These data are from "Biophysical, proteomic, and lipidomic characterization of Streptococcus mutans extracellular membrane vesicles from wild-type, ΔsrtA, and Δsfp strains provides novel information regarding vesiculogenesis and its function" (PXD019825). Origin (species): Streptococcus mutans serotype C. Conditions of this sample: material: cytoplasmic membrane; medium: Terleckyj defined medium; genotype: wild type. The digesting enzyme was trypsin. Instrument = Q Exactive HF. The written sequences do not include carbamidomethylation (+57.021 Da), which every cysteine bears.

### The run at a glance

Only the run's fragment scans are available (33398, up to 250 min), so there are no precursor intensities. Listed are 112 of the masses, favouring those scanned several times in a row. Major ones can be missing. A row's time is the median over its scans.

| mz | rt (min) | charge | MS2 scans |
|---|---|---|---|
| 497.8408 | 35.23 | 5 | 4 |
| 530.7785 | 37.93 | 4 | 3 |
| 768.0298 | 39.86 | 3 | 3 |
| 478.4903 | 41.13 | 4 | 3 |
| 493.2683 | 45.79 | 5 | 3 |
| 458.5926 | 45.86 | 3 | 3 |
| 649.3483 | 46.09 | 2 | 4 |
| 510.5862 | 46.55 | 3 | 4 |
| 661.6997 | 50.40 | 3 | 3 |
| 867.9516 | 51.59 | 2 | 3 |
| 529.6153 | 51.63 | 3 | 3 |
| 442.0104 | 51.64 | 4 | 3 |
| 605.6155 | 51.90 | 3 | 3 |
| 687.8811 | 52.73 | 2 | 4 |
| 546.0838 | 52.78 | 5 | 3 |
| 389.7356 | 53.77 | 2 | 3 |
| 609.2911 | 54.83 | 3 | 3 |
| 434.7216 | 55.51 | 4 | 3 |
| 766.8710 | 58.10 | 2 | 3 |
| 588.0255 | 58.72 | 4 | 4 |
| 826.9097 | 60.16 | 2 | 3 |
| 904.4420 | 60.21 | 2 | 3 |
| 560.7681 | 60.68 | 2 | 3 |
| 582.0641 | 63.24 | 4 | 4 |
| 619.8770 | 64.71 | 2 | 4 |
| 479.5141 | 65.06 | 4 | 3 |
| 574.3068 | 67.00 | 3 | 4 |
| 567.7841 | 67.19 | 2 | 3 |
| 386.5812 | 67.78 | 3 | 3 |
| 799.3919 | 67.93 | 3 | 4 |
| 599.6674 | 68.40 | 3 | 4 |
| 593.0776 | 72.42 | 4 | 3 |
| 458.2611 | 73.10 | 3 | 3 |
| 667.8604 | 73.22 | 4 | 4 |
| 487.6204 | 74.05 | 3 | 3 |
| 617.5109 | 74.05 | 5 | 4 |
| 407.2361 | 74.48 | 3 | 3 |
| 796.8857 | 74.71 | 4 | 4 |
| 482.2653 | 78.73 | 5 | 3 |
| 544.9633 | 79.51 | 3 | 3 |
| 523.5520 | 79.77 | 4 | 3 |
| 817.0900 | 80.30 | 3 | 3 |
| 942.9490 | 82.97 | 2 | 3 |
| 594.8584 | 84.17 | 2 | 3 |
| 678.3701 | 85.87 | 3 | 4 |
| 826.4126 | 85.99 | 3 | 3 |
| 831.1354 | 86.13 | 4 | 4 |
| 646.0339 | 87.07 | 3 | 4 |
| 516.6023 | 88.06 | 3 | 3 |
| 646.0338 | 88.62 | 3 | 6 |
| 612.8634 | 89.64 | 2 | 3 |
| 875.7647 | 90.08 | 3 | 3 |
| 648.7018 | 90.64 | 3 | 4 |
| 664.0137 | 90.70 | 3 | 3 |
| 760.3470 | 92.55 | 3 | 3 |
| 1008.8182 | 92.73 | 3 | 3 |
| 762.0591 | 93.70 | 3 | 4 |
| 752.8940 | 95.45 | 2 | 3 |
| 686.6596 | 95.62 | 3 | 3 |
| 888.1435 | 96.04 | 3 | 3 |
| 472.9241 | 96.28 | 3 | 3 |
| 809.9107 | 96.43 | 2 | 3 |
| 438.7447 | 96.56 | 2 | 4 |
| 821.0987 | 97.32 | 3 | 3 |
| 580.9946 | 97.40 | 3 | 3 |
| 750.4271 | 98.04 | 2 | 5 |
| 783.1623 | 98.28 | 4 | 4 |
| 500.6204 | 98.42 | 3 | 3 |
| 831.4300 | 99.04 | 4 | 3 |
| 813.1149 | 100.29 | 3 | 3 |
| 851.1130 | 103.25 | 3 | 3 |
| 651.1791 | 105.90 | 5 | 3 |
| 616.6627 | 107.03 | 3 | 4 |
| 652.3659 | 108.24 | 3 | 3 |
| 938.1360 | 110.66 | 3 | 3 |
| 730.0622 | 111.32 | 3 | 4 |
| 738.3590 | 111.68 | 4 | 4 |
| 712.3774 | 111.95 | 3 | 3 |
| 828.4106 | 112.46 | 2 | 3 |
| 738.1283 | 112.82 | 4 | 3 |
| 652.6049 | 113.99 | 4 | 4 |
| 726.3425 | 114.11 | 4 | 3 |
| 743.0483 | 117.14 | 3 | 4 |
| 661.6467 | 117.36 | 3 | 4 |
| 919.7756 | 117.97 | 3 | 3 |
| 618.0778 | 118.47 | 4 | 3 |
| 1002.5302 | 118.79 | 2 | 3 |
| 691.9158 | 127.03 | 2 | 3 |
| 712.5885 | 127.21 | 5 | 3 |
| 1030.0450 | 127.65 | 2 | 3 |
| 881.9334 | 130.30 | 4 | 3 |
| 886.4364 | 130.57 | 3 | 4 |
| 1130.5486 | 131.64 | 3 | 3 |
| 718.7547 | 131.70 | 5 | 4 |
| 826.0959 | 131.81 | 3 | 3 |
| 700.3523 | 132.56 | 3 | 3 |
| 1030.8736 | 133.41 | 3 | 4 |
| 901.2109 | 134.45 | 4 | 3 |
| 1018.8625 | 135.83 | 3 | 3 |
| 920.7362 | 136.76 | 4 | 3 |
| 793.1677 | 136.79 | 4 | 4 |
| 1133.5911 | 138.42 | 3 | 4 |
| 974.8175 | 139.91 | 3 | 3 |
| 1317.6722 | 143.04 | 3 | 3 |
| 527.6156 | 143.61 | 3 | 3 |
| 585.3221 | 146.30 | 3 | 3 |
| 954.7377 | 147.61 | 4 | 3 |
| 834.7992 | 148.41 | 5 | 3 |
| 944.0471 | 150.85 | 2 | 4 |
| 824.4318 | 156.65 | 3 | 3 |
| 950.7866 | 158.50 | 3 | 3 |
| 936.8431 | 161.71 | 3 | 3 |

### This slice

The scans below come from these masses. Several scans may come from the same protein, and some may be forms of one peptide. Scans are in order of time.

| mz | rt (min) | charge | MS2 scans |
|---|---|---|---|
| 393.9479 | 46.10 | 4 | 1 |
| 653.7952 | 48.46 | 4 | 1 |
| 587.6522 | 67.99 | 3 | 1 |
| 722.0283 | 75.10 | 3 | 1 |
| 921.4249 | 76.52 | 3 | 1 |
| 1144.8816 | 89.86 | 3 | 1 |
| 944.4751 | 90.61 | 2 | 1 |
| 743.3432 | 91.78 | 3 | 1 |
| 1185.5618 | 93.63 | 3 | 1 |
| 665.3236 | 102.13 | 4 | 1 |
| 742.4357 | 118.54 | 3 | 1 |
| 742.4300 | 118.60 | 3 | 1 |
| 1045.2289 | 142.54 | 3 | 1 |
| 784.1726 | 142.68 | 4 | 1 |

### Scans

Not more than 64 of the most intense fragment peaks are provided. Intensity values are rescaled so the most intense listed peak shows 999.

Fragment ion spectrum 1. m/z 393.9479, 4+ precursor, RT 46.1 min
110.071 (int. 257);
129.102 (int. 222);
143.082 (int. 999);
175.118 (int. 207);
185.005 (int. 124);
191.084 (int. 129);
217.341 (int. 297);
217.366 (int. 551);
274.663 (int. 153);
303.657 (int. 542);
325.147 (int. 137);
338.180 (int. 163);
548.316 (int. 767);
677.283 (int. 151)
Candidates, best first:
* SMQGSHFHLPIYR (confidence 90%)
From: RNA methyltransferase (IGS65_000165, A0AAX1K2E2)
Labelled peaks:
Imm-H: 110.07
y1: 175.12
a2: 191.08
y4++: 274.66
y2: 338.18
y4: 548.32

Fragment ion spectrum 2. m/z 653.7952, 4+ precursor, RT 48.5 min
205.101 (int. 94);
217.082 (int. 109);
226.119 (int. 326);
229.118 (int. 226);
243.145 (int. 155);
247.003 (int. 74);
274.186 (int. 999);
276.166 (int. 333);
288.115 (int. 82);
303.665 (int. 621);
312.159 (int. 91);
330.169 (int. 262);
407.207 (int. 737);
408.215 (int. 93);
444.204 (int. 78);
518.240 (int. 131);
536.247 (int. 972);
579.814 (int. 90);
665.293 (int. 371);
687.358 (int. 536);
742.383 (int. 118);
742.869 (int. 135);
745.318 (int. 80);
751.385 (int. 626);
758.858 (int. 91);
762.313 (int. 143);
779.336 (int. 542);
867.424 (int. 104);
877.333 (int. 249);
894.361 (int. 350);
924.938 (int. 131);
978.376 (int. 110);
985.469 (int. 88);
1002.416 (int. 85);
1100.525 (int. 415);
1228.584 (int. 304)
Candidates, best first:
* MSNKPWEEKVTDATTDNEEMTR (confidence 90%)
From: LysM peptidoglycan-binding domain-containing protein (IGS65_004570, A0AAX1K4R4)
Labelled peaks:
internal TD: 217.08
internal NK: 243.15
y2: 276.17
y3: 407.21
y4-H2O: 518.24
y4: 536.25
y5: 665.29
b13++: 758.86
y6-NH3: 762.31
y6: 779.34
y7-NH3: 877.33
y7: 894.36
y8-NH3: 978.38

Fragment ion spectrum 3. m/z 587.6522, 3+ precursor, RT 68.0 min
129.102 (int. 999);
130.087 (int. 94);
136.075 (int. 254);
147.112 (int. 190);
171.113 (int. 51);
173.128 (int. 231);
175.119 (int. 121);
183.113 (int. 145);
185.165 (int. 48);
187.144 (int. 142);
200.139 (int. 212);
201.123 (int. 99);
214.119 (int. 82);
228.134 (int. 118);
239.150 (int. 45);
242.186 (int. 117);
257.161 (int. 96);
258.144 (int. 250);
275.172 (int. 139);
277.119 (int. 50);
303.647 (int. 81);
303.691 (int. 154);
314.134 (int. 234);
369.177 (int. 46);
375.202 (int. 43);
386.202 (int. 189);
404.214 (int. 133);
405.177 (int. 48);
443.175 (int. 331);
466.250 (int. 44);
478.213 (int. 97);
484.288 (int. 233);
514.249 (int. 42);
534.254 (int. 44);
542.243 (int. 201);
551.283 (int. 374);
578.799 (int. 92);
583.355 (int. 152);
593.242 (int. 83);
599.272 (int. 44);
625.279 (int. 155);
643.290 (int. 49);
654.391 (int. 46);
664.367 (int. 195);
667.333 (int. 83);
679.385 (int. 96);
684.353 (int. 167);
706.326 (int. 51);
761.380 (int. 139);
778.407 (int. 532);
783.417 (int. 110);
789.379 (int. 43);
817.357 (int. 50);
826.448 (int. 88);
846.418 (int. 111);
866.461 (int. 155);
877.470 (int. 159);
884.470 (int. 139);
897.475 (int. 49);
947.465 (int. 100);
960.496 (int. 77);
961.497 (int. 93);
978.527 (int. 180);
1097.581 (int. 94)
Candidates, best first:
* LKPTDEVTVNLFEQK (confidence 99%)
From: 3-isopropylmalate dehydratase small subunit (leuD, Q8DTG5)
Labelled peaks:
y1-H2O: 129.10
y1-NH3: 130.09
y1: 147.11
internal VT-CO: 173.13
internal VT-H2O: 183.11
internal NL-CO: 200.14
internal VT: 201.12
internal VN: 214.12
internal NL: 228.13
b2: 242.19
y2-H2O: 257.16
y2-NH3: 258.14
y2: 275.17
internal FE: 277.12
internal PTD: 314.13
internal NLF: 375.20
y3-H2O: 386.20
y3: 404.21
internal FEQ: 405.18
internal PTDE: 443.18
y4-NH3: 534.25
internal PTDEV: 542.24
y4: 551.28
internal PTDEVT: 643.29
y5: 664.37
b6-NH3: 667.33
b6: 684.35
y6-NH3: 761.38
y6: 778.41
b7: 783.42
b8-H2O: 866.46
y7: 877.47
b8: 884.47
y8-NH3: 961.50
y8: 978.53
b10: 1097.58

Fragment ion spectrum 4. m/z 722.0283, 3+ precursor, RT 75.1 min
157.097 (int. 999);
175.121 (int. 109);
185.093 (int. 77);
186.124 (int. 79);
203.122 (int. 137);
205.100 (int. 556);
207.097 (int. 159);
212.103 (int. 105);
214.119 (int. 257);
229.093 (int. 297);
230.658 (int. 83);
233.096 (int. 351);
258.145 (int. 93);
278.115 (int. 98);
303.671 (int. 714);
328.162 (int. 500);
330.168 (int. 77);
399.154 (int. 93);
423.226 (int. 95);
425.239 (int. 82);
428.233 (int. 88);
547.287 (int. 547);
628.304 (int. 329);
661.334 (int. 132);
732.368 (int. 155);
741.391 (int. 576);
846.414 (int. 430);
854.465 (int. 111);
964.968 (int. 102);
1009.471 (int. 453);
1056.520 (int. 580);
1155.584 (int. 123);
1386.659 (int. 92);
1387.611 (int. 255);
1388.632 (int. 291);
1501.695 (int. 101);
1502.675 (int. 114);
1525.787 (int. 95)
Candidates, best first:
* KAANGADILSDVYNANPTAMK (confidence 90%)
From: UDP-N-acetylmuramoyl-tripeptide--D-alanyl-D-alanine ligase (murF, Q8DV96)
Labelled peaks:
y5: 547.29
b7: 628.30
y6: 661.33
y7: 732.37
b8: 741.39
y8: 846.41
b9: 854.47
y9: 1009.47
b11: 1056.52
b12: 1155.58

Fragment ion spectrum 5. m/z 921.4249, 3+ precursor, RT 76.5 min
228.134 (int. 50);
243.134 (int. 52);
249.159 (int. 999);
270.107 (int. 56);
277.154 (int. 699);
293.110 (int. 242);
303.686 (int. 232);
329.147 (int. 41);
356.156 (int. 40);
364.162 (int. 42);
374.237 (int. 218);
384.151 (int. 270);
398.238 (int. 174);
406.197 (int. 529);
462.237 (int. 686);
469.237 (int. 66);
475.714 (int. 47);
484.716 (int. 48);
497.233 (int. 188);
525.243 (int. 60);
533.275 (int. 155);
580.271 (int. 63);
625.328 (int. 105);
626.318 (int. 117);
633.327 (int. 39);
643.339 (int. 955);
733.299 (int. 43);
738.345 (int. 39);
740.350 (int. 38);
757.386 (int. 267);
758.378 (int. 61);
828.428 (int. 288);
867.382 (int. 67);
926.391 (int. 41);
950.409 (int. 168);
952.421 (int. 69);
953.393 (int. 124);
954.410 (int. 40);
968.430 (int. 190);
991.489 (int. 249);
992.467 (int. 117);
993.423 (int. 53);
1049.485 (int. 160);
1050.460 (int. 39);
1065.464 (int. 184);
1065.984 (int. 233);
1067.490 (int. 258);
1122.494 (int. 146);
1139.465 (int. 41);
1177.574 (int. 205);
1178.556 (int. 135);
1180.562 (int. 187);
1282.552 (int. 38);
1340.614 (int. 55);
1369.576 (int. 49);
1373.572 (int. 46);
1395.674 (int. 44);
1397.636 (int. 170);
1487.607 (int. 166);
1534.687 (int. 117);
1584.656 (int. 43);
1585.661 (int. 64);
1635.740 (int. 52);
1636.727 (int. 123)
Candidates, best first:
* LYELNPEHMTHGYWYANPGDNIK (confidence 99%)
From: LysM peptidoglycan-binding domain-containing protein (IGS65_004570, A0AAX1K4R4)
Labelled peaks:
internal LN: 228.13
internal EL: 243.13
a2: 249.16
internal PGD: 270.11
b2: 277.15
internal YE: 293.11
internal PEH: 364.16
y3: 374.24
internal NPGD: 384.15
b3: 406.20
internal PGDNI: 497.23
y10-H2O++: 580.27
y6-H2O: 625.33
y6-NH3: 626.32
b5: 633.33
y6: 643.34
y7-NH3: 740.35
y7: 757.39
y8: 828.43
y16++: 952.42
y9: 991.49
y18++: 1065.46
y19++: 1122.49
y10: 1177.57
y11: 1340.61
y12: 1397.64
y13: 1534.69
y14: 1635.74

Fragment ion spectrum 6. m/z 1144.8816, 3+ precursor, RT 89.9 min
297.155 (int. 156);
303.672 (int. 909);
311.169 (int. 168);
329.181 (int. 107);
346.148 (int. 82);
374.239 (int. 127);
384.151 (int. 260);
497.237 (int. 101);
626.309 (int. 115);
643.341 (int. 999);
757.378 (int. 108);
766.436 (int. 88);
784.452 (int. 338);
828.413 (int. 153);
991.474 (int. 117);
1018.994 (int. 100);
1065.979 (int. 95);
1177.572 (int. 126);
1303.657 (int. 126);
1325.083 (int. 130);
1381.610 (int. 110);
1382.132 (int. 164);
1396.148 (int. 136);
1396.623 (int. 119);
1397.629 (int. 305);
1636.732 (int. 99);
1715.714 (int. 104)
Relative to scan 5, this peptide measures about 670.37 Da heavier. The peaks in common include that scan's y3, y6, y7, y8, y9, y10 and y12.
Candidates, best first:
* AGISVDKLYELNPEHMTHGYWYANPGDNIK (confidence 90%)
From: LysM peptidoglycan-binding domain-containing protein (IGS65_004570, A0AAX1K4R4)
Labelled peaks:
b4-H2O: 311.17
b4: 329.18
y3: 374.24
internal NPGD: 384.15
y6-NH3: 626.31
y6: 643.34
y7: 757.38
b8-H2O: 766.44
b8: 784.45
y8: 828.41
y9: 991.47
y10: 1177.57
b12: 1303.66
y22++: 1325.08
y23++: 1381.61
y12: 1397.63

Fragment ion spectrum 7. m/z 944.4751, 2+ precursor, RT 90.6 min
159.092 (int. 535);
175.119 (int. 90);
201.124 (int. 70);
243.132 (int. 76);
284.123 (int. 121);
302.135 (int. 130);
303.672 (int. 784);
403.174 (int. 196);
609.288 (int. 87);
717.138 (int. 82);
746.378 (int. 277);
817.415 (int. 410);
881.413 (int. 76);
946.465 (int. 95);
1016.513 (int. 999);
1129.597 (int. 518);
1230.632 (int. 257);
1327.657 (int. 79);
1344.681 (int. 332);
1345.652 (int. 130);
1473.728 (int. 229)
Candidates, best first:
* VDSLENTLAQASQNLER (confidence 99%)
From: Glycerate kinase (IGS65_002070, A0AAX1K4J1)
Labelled peaks:
y1: 175.12
internal SL: 201.12
internal LE: 243.13
b3-H2O: 284.12
b3: 302.14
y6: 746.38
y7: 817.42
y9: 1016.51
y10: 1129.60
y11: 1230.63
y12-NH3: 1327.66
y12: 1344.68
y13: 1473.73

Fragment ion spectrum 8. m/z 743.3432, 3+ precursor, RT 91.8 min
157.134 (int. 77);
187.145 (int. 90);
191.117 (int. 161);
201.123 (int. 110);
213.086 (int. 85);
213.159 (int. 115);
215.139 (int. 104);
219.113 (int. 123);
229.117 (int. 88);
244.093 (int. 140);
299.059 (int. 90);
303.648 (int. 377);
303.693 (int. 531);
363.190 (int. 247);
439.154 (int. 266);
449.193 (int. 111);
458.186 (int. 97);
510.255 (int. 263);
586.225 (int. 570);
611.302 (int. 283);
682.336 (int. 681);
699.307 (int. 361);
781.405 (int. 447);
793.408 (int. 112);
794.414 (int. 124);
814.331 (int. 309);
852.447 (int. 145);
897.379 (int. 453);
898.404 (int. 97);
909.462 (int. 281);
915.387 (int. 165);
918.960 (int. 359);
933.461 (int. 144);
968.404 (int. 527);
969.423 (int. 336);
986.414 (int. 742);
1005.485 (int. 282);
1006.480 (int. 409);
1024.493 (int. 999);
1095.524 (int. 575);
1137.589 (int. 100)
Candidates, best first:
* DGHEFIDTAFAN[Deamidated]GAVATFSEK (confidence 90%)
From: UDP-N-acetylmuramoyl-tripeptide--D-alanyl-D-alanine ligase (murF, Q8DV96)
Labelled peaks:
internal AF-CO: 191.12
internal ID-CO: 201.12
internal AF: 219.11
internal ID: 229.12
internal AN[Deamidated]G: 244.09
y3: 363.19
b4: 439.15
b8-H2O++: 449.19
y4: 510.26
b5: 586.23
y5: 611.30
y6: 682.34
b6: 699.31
y7: 781.41
b7: 814.33
y8: 852.45
b8-H2O: 897.38
y9: 909.46
b8: 915.39
b9-H2O: 968.40
b9: 986.41
y10-H2O: 1006.48
y10: 1024.49
y11: 1095.52

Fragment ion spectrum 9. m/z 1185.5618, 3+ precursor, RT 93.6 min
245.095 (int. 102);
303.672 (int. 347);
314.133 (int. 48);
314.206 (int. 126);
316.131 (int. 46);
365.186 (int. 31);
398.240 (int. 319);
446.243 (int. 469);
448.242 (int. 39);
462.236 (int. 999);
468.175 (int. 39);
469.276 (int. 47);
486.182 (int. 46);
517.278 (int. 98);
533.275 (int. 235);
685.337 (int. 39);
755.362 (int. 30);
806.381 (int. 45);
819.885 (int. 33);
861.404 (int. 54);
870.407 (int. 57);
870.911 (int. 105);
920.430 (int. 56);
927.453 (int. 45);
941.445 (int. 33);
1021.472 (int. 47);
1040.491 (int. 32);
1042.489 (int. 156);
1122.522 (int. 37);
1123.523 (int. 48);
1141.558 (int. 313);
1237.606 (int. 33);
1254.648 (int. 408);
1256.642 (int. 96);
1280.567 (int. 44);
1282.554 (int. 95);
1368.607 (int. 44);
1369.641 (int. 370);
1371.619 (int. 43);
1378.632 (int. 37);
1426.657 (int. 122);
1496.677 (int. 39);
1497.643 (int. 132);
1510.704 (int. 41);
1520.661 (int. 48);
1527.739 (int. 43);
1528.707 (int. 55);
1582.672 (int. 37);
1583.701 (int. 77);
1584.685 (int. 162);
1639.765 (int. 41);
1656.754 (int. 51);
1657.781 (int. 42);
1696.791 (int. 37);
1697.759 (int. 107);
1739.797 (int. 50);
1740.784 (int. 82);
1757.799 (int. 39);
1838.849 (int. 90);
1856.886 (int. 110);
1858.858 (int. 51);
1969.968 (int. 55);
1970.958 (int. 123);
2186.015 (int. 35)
Candidates, best first: unidentified
A peptide near this m/z would explain some peaks: TIVFNTNHDVLDGTETVISGASCTTNCLAPM[Oxidation]AK, 3+, precursor 1185.23. Ions: b3 314.21, y3 365.19, y4 462.24, y5 533.28, y8 920.43, b9 1042.49, y10 1122.52, b10 1141.56, b11 1254.65, y11 1282.55, y14 1497.64, b14 1527.74, y15 1584.69, y16 1697.76

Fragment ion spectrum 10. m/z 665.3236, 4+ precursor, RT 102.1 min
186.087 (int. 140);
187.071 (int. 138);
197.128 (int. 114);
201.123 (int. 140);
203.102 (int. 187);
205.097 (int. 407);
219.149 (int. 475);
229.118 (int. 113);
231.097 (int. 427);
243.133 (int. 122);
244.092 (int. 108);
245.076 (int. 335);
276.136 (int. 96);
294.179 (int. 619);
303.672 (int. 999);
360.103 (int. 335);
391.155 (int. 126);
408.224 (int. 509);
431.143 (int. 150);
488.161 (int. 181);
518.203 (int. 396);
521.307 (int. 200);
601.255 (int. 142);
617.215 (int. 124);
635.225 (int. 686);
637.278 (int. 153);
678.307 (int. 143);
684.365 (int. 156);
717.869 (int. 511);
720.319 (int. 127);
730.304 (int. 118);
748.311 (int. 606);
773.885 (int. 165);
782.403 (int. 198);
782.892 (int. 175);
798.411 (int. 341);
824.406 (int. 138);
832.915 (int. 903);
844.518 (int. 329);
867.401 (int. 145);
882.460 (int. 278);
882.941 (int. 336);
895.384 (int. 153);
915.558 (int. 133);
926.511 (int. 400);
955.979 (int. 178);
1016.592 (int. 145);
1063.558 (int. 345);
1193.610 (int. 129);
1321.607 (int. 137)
Candidates, best first:
* FGADEDIFVTELEEHKNYLNFK (confidence 99%)
From: UDP-N-acetylmuramoyl-tripeptide--D-alanyl-D-alanine ligase (murF, Q8DV96)
Labelled peaks:
internal AD: 187.07
internal VT: 201.12
internal TE-CO: 203.10
b2: 205.10
internal DI: 229.12
internal TE: 231.10
internal EL: 243.13
internal GAD: 244.09
internal DE: 245.08
b3: 276.14
y2: 294.18
internal DED: 360.10
b4: 391.16
y3: 408.22
y4: 521.31
b6-H2O: 617.22
b6: 635.23
y5: 684.37
y11++: 717.87
a7: 720.32
b7-H2O: 730.30
b7: 748.31
y12-NH3++: 773.89
y12++: 782.40
y6: 798.41
y13-NH3++: 824.41
y13++: 832.92
y14++: 882.46
b8: 895.38
y7: 926.51
y15++: 955.98
y8: 1063.56

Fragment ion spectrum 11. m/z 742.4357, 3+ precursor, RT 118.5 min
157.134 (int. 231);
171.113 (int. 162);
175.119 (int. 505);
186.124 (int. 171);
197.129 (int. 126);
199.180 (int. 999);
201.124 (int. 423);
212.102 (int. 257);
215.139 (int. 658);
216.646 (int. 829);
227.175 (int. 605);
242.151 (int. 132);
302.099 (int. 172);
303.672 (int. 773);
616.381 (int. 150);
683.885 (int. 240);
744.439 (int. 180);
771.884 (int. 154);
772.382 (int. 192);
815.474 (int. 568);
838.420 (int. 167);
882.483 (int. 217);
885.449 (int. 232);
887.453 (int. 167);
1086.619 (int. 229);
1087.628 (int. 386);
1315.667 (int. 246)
Candidates, best first:
* LLNVSEEKIISALAQLNLTR (confidence 90%)
From: UDP-N-acetylmuramoyl-tripeptide--D-alanyl-D-alanine ligase (murF, Q8DV96)
Labelled peaks:
y1: 175.12
y3-H2O++: 186.12
a2: 199.18
b2: 227.18
y5: 616.38
y6: 744.44
y7: 815.47
y10: 1086.62

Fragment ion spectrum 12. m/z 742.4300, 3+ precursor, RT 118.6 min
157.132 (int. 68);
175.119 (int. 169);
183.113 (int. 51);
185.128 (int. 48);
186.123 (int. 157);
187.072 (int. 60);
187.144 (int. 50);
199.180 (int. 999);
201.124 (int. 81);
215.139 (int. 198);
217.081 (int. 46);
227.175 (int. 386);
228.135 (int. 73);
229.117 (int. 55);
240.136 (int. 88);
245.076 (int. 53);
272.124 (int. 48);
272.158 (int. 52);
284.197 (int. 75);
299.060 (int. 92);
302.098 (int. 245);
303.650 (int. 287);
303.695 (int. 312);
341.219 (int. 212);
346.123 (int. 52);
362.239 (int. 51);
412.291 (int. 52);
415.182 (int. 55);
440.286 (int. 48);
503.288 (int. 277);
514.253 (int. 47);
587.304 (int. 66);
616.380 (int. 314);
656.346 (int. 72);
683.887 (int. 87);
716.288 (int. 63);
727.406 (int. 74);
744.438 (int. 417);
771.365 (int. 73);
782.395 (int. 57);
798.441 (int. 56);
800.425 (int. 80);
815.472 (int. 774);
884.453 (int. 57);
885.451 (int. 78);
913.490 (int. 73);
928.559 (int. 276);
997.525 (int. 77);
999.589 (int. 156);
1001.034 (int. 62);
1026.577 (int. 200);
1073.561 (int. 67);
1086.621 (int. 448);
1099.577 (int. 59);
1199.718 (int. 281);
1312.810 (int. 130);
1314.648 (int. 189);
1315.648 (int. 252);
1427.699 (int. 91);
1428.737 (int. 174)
The same precursor as scan 11 and at about the same time. The peaks in common include that scan's b2, y1, y5, y6, y7 and y10.
Candidates, best first:
* LLNVSEEKIISALAQLNLTR (confidence 99%)
From: UDP-N-acetylmuramoyl-tripeptide--D-alanyl-D-alanine ligase (murF, Q8DV96)
Labelled peaks:
internal AL-CO: 157.13
y1: 175.12
internal IS-H2O: 183.11
internal AL: 185.13
y3-H2O++: 186.12
internal LT-CO: 187.14
a2: 199.18
internal IS: 201.12
internal LT: 215.14
internal SE: 217.08
b2: 227.18
internal LN: 228.14
internal ISA: 272.16
b3: 341.22
internal SEE: 346.12
a4: 412.29
b4: 440.29
y4: 503.29
y5: 616.38
y6-NH3: 727.41
y6: 744.44
y7-NH3: 798.44
y7: 815.47
b8: 913.49
y8: 928.56
y9: 999.59
b9: 1026.58
y10: 1086.62
y11: 1199.72
y12: 1312.81

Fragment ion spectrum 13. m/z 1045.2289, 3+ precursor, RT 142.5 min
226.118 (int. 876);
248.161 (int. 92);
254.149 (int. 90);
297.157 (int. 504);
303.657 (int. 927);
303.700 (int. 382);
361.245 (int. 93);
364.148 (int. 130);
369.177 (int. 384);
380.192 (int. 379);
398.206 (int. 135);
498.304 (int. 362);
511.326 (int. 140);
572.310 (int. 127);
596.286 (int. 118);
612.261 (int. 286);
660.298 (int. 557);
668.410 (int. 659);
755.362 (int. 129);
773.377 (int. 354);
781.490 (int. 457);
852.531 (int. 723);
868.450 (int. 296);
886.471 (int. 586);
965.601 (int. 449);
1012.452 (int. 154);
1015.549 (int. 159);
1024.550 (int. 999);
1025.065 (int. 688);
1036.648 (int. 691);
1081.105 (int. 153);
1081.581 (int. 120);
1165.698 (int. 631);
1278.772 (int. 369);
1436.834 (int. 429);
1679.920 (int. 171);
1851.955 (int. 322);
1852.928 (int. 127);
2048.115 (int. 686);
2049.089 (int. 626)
Candidates, best first:
* SLPQATFDLLPVGDGGEGTLEALALGLHLTK (confidence 99%)
From: Glycerate kinase (IGS65_002070, A0AAX1K4J1)
Labelled peaks:
internal PQ: 226.12
y2: 248.16
internal PVG: 254.15
internal PQA: 297.16
y3: 361.25
internal TFD: 364.15
internal PVGD: 369.18
y4: 498.30
internal PQATFD: 660.30
y6: 668.41
y7: 781.49
y8: 852.53
y9: 965.60
y21-H2O++: 1015.55
y21++: 1024.55
y10: 1036.65
y22++: 1081.11
y11: 1165.70
y12: 1278.77
y14: 1436.83
y17: 1679.92
y19: 1851.96
y21: 2048.12

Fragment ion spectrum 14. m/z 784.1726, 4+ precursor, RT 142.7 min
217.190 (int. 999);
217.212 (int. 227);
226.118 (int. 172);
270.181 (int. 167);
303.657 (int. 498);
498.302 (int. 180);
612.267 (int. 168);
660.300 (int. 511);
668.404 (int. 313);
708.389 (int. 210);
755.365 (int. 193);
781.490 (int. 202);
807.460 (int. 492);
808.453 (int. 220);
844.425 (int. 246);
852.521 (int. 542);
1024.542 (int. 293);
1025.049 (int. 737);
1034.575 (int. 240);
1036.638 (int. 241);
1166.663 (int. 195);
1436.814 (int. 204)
The same neutral mass as scan 13, at another charge and at about the same time. Shared peaks include that scan's y4, y6, y7, y8, y10, y14 and y21++.
Candidates, best first:
* SLPQATFDLLPVGDGGEGTLEALALGLHLTK (confidence 60%)
From: Glycerate kinase (IGS65_002070, A0AAX1K4J1), if the peptide is right
Labelled peaks:
a3: 270.18
y4: 498.30
y6: 668.40
y7: 781.49
y8: 852.52
y21++: 1024.54
y10: 1036.64
y14: 1436.81

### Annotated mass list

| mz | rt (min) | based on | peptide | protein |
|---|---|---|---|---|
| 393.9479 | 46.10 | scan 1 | SMQGSHFHLPIYR | RNA methyltransferase (A0AAX1K2E2) |
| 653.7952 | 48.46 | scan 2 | MSNKPWEEKVTDATTDNEEMTR | LysM peptidoglycan-binding domain-containing protein (A0AAX1K4R4) |
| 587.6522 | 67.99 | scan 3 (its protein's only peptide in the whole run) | LKPTDEVTVNLFEQK | leuD (rests on one peptide) |
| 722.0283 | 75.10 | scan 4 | KAANGADILSDVYNANPTAMK | murF |
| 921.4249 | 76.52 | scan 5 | LYELNPEHMTHGYWYANPGDNIK | LysM peptidoglycan-binding domain-containing protein (A0AAX1K4R4) |
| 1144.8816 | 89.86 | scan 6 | AGISVDKLYELNPEHMTHGYWYANPGDNIK | LysM peptidoglycan-binding domain-containing protein (A0AAX1K4R4) |
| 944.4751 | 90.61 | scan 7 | VDSLENTLAQASQNLER | Glycerate kinase (A0AAX1K4J1) |
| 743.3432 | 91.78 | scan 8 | DGHEFIDTAFAN[Deamidated]GAVATFSEK | murF |
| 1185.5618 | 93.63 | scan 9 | not assigned | - |
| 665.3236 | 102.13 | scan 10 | FGADEDIFVTELEEHKNYLNFK | murF |
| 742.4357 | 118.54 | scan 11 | LLNVSEEKIISALAQLNLTR | murF |
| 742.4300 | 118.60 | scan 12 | LLNVSEEKIISALAQLNLTR | murF |
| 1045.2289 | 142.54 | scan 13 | SLPQATFDLLPVGDGGEGTLEALALGLHLTK | Glycerate kinase (A0AAX1K4J1) |
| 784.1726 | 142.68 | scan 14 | SLPQATFDLLPVGDGGEGTLEALALGLHLTK (uncertain) | Glycerate kinase (A0AAX1K4J1), if the peptide is right |

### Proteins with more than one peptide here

- Scans 2, 5 and 6: 3 peptides of LysM peptidoglycan-binding domain-containing protein (IGS65_004570, A0AAX1K4R4). These scans cover residues 1-22 and 129-158 of its 160 residues.
- Scans 4, 8, 10, 11 and 12: 4 peptides of UDP-N-acetylmuramoyl-tripeptide--D-alanyl-D-alanine ligase (murF, Q8DV96). These scans cover residues 50-70, 237-258, 288-307 and 314-334 of its 452 residues.
- Scans 7 and 13: 2 peptides of Glycerate kinase (IGS65_002070, A0AAX1K4J1). These scans cover residues 30-60 and 341-357 of its 384 residues. Scan 14 may belong here too.